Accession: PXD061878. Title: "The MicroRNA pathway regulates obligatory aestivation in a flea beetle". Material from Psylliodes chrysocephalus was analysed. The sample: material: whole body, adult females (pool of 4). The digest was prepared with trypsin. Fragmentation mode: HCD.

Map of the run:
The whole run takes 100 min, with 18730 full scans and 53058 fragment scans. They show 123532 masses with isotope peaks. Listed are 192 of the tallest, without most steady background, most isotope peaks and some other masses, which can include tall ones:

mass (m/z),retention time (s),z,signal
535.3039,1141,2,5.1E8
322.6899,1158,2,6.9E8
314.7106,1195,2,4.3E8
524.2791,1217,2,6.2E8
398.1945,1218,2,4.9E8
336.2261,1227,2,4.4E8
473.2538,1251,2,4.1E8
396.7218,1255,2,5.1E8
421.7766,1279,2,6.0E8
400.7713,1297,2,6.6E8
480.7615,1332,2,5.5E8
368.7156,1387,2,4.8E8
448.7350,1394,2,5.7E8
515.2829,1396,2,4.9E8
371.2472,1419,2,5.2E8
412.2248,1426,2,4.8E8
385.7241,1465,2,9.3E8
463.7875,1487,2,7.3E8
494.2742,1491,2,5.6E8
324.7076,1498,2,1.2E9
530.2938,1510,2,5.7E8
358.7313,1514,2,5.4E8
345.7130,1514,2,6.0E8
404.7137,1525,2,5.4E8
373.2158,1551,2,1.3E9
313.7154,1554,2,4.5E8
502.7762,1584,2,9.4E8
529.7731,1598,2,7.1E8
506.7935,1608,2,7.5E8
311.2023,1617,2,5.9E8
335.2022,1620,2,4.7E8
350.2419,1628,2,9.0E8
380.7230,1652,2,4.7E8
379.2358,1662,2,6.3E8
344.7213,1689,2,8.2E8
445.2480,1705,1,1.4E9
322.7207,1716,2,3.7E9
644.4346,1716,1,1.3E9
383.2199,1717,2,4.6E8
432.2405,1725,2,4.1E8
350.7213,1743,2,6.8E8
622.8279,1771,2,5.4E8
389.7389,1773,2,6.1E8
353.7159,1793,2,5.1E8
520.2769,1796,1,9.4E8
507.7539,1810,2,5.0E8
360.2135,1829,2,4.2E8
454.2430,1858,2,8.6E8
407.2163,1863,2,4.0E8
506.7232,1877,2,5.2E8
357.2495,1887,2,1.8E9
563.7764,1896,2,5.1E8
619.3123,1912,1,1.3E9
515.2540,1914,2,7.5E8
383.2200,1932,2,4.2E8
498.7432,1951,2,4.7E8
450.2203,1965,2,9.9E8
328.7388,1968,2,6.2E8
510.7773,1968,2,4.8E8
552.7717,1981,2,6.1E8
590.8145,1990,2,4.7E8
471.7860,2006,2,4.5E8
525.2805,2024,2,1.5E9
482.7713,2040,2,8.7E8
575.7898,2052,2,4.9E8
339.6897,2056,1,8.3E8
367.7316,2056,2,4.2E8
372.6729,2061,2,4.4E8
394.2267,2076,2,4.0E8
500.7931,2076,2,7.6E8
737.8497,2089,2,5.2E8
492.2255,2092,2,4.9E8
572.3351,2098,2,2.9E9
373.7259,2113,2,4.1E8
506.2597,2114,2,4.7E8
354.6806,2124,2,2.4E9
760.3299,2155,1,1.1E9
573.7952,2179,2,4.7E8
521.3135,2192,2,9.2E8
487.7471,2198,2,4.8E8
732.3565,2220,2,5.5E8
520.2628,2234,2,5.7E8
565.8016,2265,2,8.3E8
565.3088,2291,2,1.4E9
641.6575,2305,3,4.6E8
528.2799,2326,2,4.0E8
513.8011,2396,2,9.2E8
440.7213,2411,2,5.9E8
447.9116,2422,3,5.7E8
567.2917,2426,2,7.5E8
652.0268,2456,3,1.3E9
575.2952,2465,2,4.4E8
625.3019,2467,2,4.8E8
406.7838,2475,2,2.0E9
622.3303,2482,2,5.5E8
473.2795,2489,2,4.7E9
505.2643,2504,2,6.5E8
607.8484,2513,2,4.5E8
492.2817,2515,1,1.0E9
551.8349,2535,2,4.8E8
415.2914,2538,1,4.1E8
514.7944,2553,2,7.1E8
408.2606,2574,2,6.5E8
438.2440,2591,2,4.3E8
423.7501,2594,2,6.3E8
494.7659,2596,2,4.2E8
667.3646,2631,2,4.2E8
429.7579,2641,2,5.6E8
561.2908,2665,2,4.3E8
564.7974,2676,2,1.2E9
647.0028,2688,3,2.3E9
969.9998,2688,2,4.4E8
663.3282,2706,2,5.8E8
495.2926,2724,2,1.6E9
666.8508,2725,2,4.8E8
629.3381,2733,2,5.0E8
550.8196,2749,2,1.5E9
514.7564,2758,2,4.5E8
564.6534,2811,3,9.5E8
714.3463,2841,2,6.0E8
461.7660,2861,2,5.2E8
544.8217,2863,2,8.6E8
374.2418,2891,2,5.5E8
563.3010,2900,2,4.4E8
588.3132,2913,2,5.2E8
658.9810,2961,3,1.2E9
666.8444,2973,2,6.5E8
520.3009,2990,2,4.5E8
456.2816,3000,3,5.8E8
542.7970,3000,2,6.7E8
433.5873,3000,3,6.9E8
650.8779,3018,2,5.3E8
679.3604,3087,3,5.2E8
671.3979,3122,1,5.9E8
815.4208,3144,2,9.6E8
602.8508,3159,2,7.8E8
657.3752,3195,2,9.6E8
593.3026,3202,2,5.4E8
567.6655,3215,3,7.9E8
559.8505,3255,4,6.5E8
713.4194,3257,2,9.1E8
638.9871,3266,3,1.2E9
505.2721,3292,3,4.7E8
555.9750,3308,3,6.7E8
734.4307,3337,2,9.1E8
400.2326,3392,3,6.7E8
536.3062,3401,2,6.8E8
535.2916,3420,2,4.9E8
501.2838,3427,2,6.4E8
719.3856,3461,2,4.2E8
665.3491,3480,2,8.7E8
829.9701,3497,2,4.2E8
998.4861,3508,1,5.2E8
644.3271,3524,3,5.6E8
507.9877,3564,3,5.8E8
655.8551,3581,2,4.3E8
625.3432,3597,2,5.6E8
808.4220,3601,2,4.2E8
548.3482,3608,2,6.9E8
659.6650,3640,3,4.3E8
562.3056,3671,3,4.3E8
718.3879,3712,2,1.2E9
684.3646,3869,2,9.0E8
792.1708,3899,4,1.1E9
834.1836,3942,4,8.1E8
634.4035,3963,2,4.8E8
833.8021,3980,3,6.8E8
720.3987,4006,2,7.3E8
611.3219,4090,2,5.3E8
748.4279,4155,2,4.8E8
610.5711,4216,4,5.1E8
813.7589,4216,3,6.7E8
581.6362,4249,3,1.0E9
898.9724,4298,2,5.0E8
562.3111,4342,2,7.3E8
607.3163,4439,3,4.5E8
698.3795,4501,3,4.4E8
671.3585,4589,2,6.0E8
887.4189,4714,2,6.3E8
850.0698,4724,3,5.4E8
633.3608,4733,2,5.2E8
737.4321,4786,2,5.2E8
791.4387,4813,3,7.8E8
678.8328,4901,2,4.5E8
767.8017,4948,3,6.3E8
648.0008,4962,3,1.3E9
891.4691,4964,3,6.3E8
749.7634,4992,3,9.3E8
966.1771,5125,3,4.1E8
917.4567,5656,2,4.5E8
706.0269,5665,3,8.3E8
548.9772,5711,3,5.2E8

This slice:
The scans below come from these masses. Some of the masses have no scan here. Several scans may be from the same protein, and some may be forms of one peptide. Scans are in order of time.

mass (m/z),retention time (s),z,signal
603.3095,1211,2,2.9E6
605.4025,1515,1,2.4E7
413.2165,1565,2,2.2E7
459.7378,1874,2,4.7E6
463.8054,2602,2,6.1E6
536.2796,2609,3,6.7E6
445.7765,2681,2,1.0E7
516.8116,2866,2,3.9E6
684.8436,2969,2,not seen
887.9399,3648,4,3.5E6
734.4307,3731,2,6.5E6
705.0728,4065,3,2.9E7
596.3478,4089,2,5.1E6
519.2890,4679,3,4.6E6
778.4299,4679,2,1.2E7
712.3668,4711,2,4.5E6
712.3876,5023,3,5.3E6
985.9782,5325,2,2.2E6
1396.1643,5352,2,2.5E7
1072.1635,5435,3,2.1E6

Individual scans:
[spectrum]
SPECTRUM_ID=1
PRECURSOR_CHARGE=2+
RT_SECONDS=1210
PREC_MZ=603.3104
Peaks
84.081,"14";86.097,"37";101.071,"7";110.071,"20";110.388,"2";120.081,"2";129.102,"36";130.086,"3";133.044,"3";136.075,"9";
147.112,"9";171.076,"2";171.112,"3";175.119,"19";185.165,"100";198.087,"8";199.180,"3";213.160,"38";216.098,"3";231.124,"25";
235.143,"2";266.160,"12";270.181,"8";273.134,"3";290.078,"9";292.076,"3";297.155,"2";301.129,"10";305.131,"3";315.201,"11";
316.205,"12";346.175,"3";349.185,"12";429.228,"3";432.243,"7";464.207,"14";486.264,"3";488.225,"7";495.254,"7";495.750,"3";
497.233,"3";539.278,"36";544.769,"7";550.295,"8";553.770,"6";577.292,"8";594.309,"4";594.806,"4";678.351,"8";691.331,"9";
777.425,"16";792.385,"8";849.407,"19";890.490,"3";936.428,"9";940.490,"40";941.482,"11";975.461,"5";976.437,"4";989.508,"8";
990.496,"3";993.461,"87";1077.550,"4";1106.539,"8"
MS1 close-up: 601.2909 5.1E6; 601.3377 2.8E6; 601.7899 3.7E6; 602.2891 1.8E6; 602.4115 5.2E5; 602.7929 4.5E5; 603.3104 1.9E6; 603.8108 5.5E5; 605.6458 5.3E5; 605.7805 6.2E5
Best hit: VLGSGTNLDSSR
Estimated confidence: confident, 99%
From: L-lactate dehydrogenase (PSYICH_LOCUS1079, A0A9P0CBB3)
Assigned peaks: imm(L/I) (86.097) | internal-LG (171.112) | y1 (175.119) | a2 (185.165) | internal-TN-18 (198.087) | b2 (213.160) | internal-TN (216.098) | b3 (270.181) | y6(2+) (346.175) | y3 (349.185) | y4 (464.207) | y10-18(2+) (488.225) | y10(2+) (497.233) | y11-18(2+) (544.769) | y11(2+) (553.770) | y5 (577.292) | prec-18(2+) (594.309) | prec-17(2+) (594.806) | y6 (691.331) | y7 (792.385) | y8 (849.407) | y9 (936.428) | y10-18 (975.461) | y10-17 (976.437) | y10 (993.461) | y11 (1106.539)

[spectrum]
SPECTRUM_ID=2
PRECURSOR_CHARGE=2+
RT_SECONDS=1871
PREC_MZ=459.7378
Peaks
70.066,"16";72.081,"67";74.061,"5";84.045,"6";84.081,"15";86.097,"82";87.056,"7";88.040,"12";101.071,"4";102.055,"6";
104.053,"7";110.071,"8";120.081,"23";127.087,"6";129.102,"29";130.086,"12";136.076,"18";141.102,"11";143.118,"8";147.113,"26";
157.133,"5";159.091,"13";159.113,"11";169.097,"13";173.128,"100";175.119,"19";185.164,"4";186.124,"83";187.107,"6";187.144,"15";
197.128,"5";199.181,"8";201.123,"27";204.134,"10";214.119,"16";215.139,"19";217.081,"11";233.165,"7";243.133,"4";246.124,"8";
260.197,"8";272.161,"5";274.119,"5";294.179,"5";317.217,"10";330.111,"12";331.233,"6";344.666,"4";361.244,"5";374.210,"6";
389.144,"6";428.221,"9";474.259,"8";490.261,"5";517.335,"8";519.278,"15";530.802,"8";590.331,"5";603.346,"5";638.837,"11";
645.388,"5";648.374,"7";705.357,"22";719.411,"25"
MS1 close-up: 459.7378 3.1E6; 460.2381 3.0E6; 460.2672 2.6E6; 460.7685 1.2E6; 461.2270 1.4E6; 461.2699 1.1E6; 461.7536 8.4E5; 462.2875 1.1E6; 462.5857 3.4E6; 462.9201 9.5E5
Best hit: NVWSDIGK
Estimated confidence: confident, 98%
From: Aldehyde dehydrogenase domain-containing protein (PSYICH_LOCUS13469, A0A9P0GKT8)
Assigned peaks: imm(V) (72.081) | imm(K-17) (84.081) | imm(L/I) (86.097) | a1 (87.056) | imm(D) (88.040) | y1-18 (129.102) | y1-17 (130.086) | y1 (147.113) | imm(W) (159.091) | a2 (186.124) | y2-17 (187.107) | y2 (204.134) | b2 (214.119) | y3 (317.217) | y6-17(2+) (344.666) | internal-WSD (389.144) | y5 (519.278) | y6 (705.357)

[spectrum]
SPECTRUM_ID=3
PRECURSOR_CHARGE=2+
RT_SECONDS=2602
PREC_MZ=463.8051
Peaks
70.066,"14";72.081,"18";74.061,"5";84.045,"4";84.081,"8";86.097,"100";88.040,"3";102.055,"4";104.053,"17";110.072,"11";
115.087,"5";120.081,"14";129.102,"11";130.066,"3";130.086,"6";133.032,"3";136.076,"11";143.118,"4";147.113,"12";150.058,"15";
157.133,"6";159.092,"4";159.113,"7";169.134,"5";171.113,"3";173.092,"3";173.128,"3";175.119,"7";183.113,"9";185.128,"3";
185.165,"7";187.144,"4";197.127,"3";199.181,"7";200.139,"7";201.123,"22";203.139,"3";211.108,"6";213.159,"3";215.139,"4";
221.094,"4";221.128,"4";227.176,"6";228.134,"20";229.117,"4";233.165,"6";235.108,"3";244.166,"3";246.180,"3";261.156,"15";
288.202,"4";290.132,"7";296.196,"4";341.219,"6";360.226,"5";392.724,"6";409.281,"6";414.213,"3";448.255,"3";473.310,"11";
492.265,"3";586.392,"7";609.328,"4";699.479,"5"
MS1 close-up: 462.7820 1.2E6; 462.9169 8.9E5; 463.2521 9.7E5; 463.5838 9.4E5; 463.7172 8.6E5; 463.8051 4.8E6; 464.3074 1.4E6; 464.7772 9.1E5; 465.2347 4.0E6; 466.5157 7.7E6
Best hit: LNLILVNK
Estimated confidence: confident, 99%
From: Large subunit GTPase 1 homolog (PSYICH_LOCUS8862, A0A9P0GGH2)
Assigned peaks: imm(V) (72.081) | imm(K-17) (84.081) | imm(L/I) (86.097) | y1-18 (129.102) | y1-17 (130.086) | y1 (147.113) | internal-LV-28 (185.165) | internal-LI-28 (199.181) | a2 (200.139) | b2-17 (211.108) | internal-LV (213.159) | internal-LI (227.176) | b2 (228.134) | y2 (261.156) | b3 (341.219) | y3 (360.226) | y4 (473.310) | y5 (586.392) | y6 (699.479)

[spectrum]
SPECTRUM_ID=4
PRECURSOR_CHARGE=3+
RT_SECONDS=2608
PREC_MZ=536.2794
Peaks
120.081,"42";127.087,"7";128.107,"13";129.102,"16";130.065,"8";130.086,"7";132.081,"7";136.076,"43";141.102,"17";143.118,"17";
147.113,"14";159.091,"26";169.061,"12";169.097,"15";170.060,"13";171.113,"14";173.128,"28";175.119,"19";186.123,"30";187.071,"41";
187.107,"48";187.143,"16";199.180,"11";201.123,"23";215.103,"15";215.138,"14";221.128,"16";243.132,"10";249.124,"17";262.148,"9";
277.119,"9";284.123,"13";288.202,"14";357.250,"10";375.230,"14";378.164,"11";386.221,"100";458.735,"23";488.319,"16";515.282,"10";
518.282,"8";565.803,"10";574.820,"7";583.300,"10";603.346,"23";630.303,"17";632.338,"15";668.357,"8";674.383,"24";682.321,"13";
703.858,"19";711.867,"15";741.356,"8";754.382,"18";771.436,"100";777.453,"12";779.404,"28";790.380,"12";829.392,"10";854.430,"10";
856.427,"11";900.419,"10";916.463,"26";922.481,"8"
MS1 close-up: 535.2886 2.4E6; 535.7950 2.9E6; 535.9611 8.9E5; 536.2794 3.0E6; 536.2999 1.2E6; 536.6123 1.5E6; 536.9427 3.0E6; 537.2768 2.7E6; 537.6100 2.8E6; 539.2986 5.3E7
Best hit: VTFETIHFTNEIR
Estimated confidence: confident, 99%
From: Uncharacterized protein (PSYICH_LOCUS12013, A0A9P0GJ02)
Assigned peaks: imm(F) (120.081) | a2 (173.128) | y1 (175.119) | b2 (201.123) | y2 (288.202) | internal-TFE (378.164) | y7(2+) (458.735) | y8(2+) (515.282) | y9(2+) (565.803) | y5 (632.338) | y11(2+) (703.858) | y12(2+) (754.382) | y6 (779.404) | y7 (916.463)

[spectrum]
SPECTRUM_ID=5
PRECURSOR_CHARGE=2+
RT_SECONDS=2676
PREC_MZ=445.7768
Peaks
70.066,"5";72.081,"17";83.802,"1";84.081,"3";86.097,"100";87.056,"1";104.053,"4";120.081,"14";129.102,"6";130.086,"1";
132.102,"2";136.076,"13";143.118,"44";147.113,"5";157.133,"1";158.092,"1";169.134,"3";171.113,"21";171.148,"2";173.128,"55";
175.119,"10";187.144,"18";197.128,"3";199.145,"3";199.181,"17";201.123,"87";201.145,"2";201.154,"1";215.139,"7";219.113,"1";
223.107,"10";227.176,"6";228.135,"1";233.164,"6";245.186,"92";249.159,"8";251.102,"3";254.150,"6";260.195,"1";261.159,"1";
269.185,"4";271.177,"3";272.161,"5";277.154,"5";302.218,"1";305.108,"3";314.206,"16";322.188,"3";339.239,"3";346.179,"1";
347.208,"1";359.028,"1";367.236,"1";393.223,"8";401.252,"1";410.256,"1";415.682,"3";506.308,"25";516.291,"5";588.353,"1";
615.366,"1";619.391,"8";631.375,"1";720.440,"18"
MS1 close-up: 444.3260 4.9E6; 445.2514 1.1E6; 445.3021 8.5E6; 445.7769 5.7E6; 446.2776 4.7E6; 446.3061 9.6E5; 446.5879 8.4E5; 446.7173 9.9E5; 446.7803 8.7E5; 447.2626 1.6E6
Best hit: AVTILAFR
Estimated confidence: confident, 99%
From: Aldehyde dehydrogenase domain-containing protein (PSYICH_LOCUS13469, A0A9P0GKT8)
Assigned peaks: imm(V) (72.081) | imm(L/I) (86.097) | imm(F) (120.081) | a2 (143.118) | y1-17 (158.092) | b2 (171.113) | internal-VT-28 (173.128) | y1 (175.119) | internal-TI-28 (187.144) | internal-TI-18 (197.128) | internal-IL-28 (199.181) | internal-VT (201.123) | internal-TI (215.139) | internal-AF (219.113) | internal-IL (227.176) | b3-18 (254.150) | b3 (272.161) | internal-VTI (314.206) | y2 (322.188) | b4-18 (367.236) | y3 (393.223) | y7-18(2+) (401.252) | y7(2+) (410.256) | y4 (506.308) | y5 (619.391) | y6 (720.440)

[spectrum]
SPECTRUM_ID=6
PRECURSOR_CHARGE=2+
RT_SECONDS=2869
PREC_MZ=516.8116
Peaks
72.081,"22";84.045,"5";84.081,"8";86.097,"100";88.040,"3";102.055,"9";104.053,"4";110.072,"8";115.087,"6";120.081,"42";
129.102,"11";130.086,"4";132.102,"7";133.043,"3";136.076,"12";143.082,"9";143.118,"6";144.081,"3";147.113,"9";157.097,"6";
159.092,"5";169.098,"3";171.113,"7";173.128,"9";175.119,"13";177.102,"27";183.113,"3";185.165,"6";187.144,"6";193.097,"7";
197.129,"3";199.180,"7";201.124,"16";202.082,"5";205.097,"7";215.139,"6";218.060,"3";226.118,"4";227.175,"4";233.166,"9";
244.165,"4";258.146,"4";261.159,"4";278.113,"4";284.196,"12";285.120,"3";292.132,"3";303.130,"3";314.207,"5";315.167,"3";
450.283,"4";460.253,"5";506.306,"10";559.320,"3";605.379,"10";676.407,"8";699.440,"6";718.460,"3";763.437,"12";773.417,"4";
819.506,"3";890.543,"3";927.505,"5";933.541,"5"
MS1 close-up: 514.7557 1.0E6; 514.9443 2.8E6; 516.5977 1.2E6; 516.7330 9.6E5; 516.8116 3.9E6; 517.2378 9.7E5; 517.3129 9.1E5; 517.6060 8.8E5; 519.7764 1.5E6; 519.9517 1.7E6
Best hit: AAATLVFLAR
Estimated confidence: confident, 99%
From: ARID domain-containing protein (PSYICH_LOCUS4604, A0A9P0G9W4)
Assigned peaks: imm(V) (72.081) | imm(L/I) (86.097) | a2 (115.087) | imm(F) (120.081) | b2 (143.082) | y1 (175.119) | internal-TL-28 (187.144) | internal-TL-18 (197.129) | internal-TL (215.139) | internal-FL-28 (233.166) | internal-FL (261.159) | internal-TLV (314.207) | b4 (315.167) | y4 (506.306) | y5 (605.379) | y6 (718.460) | y7 (819.506) | y8 (890.543)

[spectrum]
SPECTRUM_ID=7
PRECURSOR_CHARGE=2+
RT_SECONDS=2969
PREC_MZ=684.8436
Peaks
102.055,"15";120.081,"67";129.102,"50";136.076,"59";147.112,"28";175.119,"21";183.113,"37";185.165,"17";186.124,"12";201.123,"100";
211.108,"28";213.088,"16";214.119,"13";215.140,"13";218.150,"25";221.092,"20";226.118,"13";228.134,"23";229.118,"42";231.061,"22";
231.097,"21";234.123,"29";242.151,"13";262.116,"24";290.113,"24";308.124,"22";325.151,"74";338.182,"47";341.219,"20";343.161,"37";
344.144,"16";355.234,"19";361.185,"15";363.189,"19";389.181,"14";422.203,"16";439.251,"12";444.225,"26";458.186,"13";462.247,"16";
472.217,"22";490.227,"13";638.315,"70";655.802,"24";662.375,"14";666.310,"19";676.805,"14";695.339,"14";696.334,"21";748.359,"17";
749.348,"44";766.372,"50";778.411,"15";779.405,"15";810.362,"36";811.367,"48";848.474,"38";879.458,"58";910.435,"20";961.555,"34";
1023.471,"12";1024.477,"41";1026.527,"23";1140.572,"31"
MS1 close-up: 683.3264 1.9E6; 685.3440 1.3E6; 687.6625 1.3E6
Best hit: EVNFLQGSFEAK
Estimated confidence: leaning, 75%
Next best: something else (doubtful, 25%)
Assigned peaks: a1 (102.055) | imm(F) (120.081) | y1-18 (129.102) | y1 (147.112) | internal-VN-28 (186.124) | a2 (201.123) | b2-18 (211.108) | internal-VN (214.119) | y2 (218.150) | b2 (229.118) | internal-LQ (242.151) | b3-18 (325.151) | b3 (343.161) | internal-VNF (361.185) | b4-18 (472.217) | b4 (490.227) | y6 (638.315) | y7-18 (748.359) | y7-17 (749.348) | y7 (766.372) | y8 (879.458) | y9 (1026.527) | y10 (1140.572)

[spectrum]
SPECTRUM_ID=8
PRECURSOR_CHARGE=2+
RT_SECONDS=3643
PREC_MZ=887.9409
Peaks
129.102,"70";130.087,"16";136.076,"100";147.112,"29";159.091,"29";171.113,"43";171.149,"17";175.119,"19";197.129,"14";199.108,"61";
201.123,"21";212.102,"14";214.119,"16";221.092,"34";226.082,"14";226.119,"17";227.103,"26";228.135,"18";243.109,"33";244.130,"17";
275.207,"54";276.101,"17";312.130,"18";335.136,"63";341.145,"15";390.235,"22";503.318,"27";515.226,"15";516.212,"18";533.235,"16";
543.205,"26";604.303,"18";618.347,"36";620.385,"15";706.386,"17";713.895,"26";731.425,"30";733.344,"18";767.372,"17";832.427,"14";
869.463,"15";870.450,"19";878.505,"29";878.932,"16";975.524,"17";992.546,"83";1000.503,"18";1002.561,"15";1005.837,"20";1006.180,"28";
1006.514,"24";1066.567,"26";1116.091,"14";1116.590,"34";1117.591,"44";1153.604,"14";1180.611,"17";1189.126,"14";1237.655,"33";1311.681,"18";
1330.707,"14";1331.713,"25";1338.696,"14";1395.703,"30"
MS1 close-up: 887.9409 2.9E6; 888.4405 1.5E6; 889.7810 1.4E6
Best hit: unknown

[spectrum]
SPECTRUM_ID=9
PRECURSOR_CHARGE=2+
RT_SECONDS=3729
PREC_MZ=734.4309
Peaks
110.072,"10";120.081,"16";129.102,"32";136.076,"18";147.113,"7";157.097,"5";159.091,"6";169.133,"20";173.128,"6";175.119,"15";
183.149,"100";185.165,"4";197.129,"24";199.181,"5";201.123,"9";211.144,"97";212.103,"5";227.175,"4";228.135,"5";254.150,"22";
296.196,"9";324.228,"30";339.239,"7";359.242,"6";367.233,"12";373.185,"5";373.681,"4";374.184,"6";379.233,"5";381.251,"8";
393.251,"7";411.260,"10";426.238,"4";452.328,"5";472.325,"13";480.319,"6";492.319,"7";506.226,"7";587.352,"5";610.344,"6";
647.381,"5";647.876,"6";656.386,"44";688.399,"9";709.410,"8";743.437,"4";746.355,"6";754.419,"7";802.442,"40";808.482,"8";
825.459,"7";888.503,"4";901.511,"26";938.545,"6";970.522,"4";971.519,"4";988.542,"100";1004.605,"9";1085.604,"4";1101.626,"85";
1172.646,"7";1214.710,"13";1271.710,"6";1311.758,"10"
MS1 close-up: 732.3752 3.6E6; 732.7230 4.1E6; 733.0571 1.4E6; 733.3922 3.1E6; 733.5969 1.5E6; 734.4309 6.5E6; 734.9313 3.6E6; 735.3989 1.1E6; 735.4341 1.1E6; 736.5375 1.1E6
Best hit: GVPIISVNTDIALR
Estimated confidence: confident, 99%
From: Glucose-methanol-choline oxidoreductase N-terminal domain-containing protein (PSYICH_LOCUS15118, A0A9P0DB47)
Assigned peaks: a2 (129.102) | b2 (157.097) | internal-VP-28 (169.133) | internal-IS-28 (173.128) | y1 (175.119) | internal-PI-28 (183.149) | internal-VP (197.129) | internal-II-28 (199.181) | internal-IS (201.123) | internal-PI (211.144) | internal-II (227.175) | b3 (254.150) | internal-PII (324.228) | a4 (339.239) | y3 (359.242) | b4 (367.233) | internal-PIIS (411.260) | y4 (472.325) | b5 (480.319) | y5 (587.352) | y12-18(2+) (647.381) | y12-17(2+) (647.876) | y12(2+) (656.386) | y6 (688.399) | y7 (802.442) | y8 (901.511) | y9-17 (971.519) | y9 (988.542) | y10 (1101.626) | y11 (1214.710) | y12 (1311.758)

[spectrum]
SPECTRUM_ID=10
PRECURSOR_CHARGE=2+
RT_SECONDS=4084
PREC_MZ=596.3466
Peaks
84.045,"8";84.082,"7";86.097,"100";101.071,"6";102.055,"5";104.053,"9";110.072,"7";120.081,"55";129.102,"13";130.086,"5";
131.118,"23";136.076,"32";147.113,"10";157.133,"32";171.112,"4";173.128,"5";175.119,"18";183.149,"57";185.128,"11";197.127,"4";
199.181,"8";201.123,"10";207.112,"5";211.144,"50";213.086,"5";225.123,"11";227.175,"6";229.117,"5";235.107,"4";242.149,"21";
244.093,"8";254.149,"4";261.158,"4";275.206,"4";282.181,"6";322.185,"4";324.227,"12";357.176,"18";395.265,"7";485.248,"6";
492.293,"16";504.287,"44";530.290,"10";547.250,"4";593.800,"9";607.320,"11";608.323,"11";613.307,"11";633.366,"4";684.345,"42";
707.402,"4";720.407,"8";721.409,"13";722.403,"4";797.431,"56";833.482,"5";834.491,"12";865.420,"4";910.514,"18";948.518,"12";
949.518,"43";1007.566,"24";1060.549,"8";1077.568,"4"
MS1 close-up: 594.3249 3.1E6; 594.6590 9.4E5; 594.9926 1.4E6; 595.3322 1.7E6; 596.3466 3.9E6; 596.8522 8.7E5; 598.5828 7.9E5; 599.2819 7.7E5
Best hit: ALPLLAQYFR
Estimated confidence: confident, 99%
From: Aldehyde dehydrogenase domain-containing protein (PSYICH_LOCUS13469, A0A9P0GKT8)
Assigned peaks: imm(Q-17) (84.045) | imm(L/I) (86.097) | imm(Q) (101.071) | imm(F) (120.081) | imm(Y) (136.076) | a2 (157.133) | y1 (175.119) | internal-LP-28 (183.149) | b2 (185.128) | internal-LL-28 (199.181) | internal-LP (211.144) | internal-LL (227.175) | b3 (282.181) | y2 (322.185) | internal-LPL (324.227) | b4 (395.265) | y3 (485.248) | y8(2+) (504.287) | y4 (613.307) | y5 (684.345) | y6 (797.431) | y7 (910.514) | y8 (1007.566)
Probably co-isolated: LQDLLDGFIR, 2+, precursor 595.33. Ions: b2 (242.149) | b3 (357.176) | y4 (492.293) | y5 (607.320) | y6 (720.407) | y7 (833.482) | y8 (948.518)

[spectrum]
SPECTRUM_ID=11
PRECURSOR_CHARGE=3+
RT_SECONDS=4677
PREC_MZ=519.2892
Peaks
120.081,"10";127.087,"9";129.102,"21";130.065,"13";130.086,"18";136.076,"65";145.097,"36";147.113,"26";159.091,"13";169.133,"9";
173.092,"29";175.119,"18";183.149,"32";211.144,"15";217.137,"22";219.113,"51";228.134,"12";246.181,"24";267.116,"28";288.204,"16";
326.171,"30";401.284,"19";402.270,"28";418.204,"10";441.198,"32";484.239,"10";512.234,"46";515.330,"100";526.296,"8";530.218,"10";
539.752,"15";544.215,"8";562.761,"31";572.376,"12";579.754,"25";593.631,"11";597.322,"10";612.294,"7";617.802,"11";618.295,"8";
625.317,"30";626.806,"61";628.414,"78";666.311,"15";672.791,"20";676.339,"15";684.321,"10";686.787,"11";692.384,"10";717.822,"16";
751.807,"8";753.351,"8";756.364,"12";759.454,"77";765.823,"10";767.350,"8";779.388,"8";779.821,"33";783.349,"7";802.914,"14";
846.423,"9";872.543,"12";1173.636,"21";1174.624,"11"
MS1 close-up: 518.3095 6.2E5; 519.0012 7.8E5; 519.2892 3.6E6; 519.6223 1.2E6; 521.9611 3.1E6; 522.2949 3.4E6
Best hit: ATPLDDAIMINLIR
Estimated confidence: confident, 99%
From: Proteasome inhibitor PI31 subunit (PSYICH_LOCUS11603, A0A9P0D2Y6)
Assigned peaks: a2 (145.097) | b2 (173.092) | y1 (175.119) | y2 (288.204) | internal-PLD (326.171) | y3 (401.284) | internal-PLDD (441.198) | internal-PLDDA (512.234) | y4 (515.330) | internal-PLDDAI (625.317) | y5 (628.414) | b7-18 (666.311) | b7 (684.321) | y12(2+) (692.384) | y6 (759.454) | b8-18 (779.388) | y7 (872.543) | y10 (1173.636)

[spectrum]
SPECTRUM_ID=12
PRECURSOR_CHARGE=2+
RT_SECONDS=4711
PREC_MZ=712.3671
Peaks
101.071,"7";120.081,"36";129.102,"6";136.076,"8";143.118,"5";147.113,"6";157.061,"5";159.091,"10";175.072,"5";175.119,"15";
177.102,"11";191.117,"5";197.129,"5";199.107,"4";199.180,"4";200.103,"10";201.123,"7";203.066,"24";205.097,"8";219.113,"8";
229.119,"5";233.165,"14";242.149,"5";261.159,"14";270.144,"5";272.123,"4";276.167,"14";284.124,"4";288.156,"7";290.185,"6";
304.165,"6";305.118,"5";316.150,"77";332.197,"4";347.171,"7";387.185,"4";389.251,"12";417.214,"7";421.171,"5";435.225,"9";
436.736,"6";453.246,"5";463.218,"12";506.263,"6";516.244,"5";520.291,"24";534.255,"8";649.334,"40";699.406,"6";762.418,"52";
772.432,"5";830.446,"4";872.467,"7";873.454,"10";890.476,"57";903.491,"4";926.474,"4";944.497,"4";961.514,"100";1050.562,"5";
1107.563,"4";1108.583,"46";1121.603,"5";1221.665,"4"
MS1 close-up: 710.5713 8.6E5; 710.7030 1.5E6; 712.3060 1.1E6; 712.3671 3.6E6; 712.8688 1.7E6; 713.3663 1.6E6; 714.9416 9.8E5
Best hit: SDLFAQLEMLTR
Estimated confidence: confident, 99%
From: Aldehyde dehydrogenase domain-containing protein (PSYICH_LOCUS13469, A0A9P0GKT8)
Assigned peaks: imm(Q) (101.071) | imm(F) (120.081) | a2 (175.072) | y1 (175.119) | internal-FA-28 (191.117) | internal-AQ (200.103) | internal-DL-28 (201.123) | b2 (203.066) | internal-FA (219.113) | internal-DL (229.119) | internal-LF-28 (233.165) | internal-QL (242.149) | internal-LF (261.159) | y2 (276.167) | a3 (288.156) | b3 (316.150) | internal-LFA (332.197) | internal-FAQ (347.171) | y3 (389.251) | a4 (435.225) | y7-18(2+) (436.736) | b4 (463.218) | a5 (506.263) | b5-18 (516.244) | y4 (520.291) | b5 (534.255) | y5 (649.334) | y6 (762.418) | y7-18 (872.467) | y7-17 (873.454) | y7 (890.476) | y8 (961.514) | y9 (1108.583) | y10 (1221.665)

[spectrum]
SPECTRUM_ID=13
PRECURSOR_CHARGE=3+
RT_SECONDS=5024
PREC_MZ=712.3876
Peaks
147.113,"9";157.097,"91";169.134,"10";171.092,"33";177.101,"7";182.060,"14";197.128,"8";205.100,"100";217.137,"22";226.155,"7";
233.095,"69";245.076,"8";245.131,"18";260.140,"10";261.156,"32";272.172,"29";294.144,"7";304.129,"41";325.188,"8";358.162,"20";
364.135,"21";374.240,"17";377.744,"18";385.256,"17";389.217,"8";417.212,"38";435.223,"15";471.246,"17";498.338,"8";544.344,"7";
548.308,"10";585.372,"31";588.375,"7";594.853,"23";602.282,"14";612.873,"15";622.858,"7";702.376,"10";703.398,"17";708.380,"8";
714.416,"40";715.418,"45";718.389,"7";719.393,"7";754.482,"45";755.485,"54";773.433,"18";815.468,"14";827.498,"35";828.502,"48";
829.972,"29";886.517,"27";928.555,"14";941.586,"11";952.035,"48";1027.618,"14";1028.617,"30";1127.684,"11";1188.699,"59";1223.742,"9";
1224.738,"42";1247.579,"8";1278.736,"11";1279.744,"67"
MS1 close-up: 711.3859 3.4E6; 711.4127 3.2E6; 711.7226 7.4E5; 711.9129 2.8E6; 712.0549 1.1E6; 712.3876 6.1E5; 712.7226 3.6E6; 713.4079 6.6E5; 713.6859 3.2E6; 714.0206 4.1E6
Best hit: TMMLLDEIPKDFLTIINK
Estimated confidence: confident, 99%
From: Tudor domain-containing protein 7 (PSYICH_LOCUS548, A0A9P0CGF7)
Assigned peaks: y1 (147.113) | a2 (205.100) | b2 (233.095) | y2 (261.156) | internal-LDE (358.162) | b3 (364.135) | y3 (374.240) | internal-LLDE (471.246) | y5 (588.375) | y10(2+) (594.853) | y13(2+) (773.433) | y14(2+) (829.972) | y15(2+) (886.517) | y16(2+) (952.035) | y10 (1188.699)

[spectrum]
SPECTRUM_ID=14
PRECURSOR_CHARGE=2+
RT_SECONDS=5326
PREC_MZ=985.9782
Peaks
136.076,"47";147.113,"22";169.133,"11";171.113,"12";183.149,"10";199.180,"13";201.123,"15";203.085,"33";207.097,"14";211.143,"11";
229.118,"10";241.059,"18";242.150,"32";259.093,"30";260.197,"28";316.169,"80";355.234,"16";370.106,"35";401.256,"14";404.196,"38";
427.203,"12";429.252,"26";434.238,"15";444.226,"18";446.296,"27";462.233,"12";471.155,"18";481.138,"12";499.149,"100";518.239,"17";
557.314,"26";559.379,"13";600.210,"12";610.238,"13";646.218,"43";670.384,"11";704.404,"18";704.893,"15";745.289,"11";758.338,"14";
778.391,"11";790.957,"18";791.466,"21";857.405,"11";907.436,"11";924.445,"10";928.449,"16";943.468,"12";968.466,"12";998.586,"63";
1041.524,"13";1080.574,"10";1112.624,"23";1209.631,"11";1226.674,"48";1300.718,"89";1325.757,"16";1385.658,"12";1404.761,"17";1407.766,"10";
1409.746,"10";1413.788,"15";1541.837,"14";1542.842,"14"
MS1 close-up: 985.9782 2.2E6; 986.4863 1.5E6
Best hit: C(pyrocam)PEEFVNNPDNILSVLK
Estimated confidence: leaning, 75%
Next best: something else (doubtful, 25%)
From: Integrin beta (PSYICH_LOCUS2908, A0A9P0CKE1), if the peptide is right
Assigned peaks: y1 (147.113) | b2 (241.059) | y2 (260.197) | b3 (370.106) | y4 (446.296) | a4 (471.155) | b4-18 (481.138) | b4 (499.149) | y5 (559.379) | b5 (646.218) | b6 (745.289) | y9 (998.586) | y10 (1112.624) | y11-17 (1209.631) | y11 (1226.674) | y12 (1325.757)

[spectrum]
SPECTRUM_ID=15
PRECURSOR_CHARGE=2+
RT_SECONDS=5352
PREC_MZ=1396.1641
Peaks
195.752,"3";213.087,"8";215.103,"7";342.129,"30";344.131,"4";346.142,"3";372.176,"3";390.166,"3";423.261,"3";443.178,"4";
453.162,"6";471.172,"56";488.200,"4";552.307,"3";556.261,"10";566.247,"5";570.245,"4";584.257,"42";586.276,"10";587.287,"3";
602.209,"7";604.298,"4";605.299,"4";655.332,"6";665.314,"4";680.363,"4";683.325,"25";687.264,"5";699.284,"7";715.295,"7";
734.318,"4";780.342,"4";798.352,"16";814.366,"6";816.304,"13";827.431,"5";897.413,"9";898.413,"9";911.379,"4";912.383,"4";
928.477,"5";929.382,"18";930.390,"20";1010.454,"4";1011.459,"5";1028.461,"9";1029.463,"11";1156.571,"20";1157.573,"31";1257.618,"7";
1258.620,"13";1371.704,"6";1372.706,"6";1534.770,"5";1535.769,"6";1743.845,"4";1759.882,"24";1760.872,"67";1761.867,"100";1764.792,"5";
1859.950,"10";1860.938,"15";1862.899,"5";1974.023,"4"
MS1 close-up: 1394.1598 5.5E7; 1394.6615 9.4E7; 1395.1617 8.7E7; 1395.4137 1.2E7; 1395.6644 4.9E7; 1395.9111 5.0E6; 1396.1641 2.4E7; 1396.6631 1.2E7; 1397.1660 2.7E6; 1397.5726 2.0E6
Best hit: unassigned

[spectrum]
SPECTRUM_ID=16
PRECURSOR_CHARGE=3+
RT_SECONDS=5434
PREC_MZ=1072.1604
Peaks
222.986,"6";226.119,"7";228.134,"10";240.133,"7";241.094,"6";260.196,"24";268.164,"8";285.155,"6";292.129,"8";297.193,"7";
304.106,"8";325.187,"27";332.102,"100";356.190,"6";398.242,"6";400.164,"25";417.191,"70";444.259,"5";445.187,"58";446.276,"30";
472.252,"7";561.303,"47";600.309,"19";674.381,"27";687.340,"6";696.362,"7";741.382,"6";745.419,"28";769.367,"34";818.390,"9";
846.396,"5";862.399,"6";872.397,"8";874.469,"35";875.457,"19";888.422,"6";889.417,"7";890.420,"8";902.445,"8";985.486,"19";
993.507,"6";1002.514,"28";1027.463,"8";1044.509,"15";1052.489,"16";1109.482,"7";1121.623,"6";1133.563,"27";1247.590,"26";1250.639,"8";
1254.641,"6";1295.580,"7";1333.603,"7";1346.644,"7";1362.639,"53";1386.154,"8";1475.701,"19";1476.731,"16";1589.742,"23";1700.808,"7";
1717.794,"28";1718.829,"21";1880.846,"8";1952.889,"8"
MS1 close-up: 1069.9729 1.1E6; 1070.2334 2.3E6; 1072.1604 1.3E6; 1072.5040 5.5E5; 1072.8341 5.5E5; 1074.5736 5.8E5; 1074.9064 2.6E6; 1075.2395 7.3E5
Best hit: GC(cam)NIPNIFQSMAYGAN(deam)LDNMQEALDWLK
Estimated confidence: tentative, 60%
Next best: GC(cam)NIPNIFQSMAYGANLDNMQEALDWLK via the M+1 peak (doubtful, 20%); something else (doubtful, 20%)
From: Aldehyde dehydrogenase domain-containing protein (PSYICH_LOCUS13469, A0A9P0GKT8)
Assigned peaks for the first candidate: internal-NI (228.134) | y2 (260.196) | internal-AYG (292.129) | a3 (304.106) | internal-NIP (325.187) | b3 (332.102) | a4 (417.191) | b4 (445.187) | y3 (446.276) | internal-PNIF (472.252) | y4 (561.303) | y5 (674.381) | y6 (745.419) | b7 (769.367) | y7 (874.469) | y8-17 (985.486) | y8 (1002.514) | b9-17 (1027.463) | b9 (1044.509) | y9 (1133.563) | y10 (1247.590) | b12 (1333.603) | y11 (1362.639) | y12 (1475.701) | y15-18 (1700.808) | y15 (1718.829) | y17 (1952.889)

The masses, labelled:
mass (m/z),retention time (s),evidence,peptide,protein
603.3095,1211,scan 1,VLGSGTNLDSSR,L-lactate dehydrogenase (A0A9P0CBB3)
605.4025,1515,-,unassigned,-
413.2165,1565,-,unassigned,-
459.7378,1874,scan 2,NVWSDIGK,Aldehyde dehydrogenase domain-containing protein (A0A9P0GKT8)
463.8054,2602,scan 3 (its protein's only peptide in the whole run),LNLILVNK,Large subunit GTPase 1 homolog (A0A9P0GGH2) (rests on one peptide)
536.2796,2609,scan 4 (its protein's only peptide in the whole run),VTFETIHFTNEIR,Uncharacterized protein (A0A9P0GJ02) (rests on one peptide)
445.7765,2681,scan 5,AVTILAFR,Aldehyde dehydrogenase domain-containing protein (A0A9P0GKT8)
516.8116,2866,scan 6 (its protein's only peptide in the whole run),AAATLVFLAR,ARID domain-containing protein (A0A9P0G9W4) (rests on one peptide)
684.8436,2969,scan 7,EVNFLQGSFEAK (uncertain),-
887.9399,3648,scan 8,unassigned,-
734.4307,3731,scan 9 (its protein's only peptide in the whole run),GVPIISVNTDIALR,Glucose-methanol-choline oxidoreductase N-terminal domain-containing protein (A0A9P0DB47) (rests on one peptide)
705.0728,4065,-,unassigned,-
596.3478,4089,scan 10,ALPLLAQYFR,Aldehyde dehydrogenase domain-containing protein (A0A9P0GKT8)
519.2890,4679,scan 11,ATPLDDAIMINLIR,Proteasome inhibitor PI31 subunit (A0A9P0D2Y6)
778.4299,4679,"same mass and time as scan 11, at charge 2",ATPLDDAIMINLIR,Proteasome inhibitor PI31 subunit (A0A9P0D2Y6)
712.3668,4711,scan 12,SDLFAQLEMLTR,Aldehyde dehydrogenase domain-containing protein (A0A9P0GKT8)
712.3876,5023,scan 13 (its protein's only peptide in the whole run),TMMLLDEIPKDFLTIINK,Tudor domain-containing protein 7 (A0A9P0CGF7) (rests on one peptide)
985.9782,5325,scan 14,C(pyrocam)PEEFVNNPDNILSVLK (uncertain),"Integrin beta (A0A9P0CKE1), if the peptide is right"
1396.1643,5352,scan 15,unassigned,-
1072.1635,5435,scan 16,GC(cam)NIPNIFQSMAYGAN(deam)LDNMQEALDWLK (uncertain),Aldehyde dehydrogenase domain-containing protein (A0A9P0GKT8)

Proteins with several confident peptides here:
- Scans 2, 5, 10, 12 and 16: 5 peptides of Aldehyde dehydrogenase domain-containing protein (PSYICH_LOCUS13469, A0A9P0GKT8). These scans cover residues 9-36, 116-127, 138-147, 404-411 and 703-710 of its 717 residues.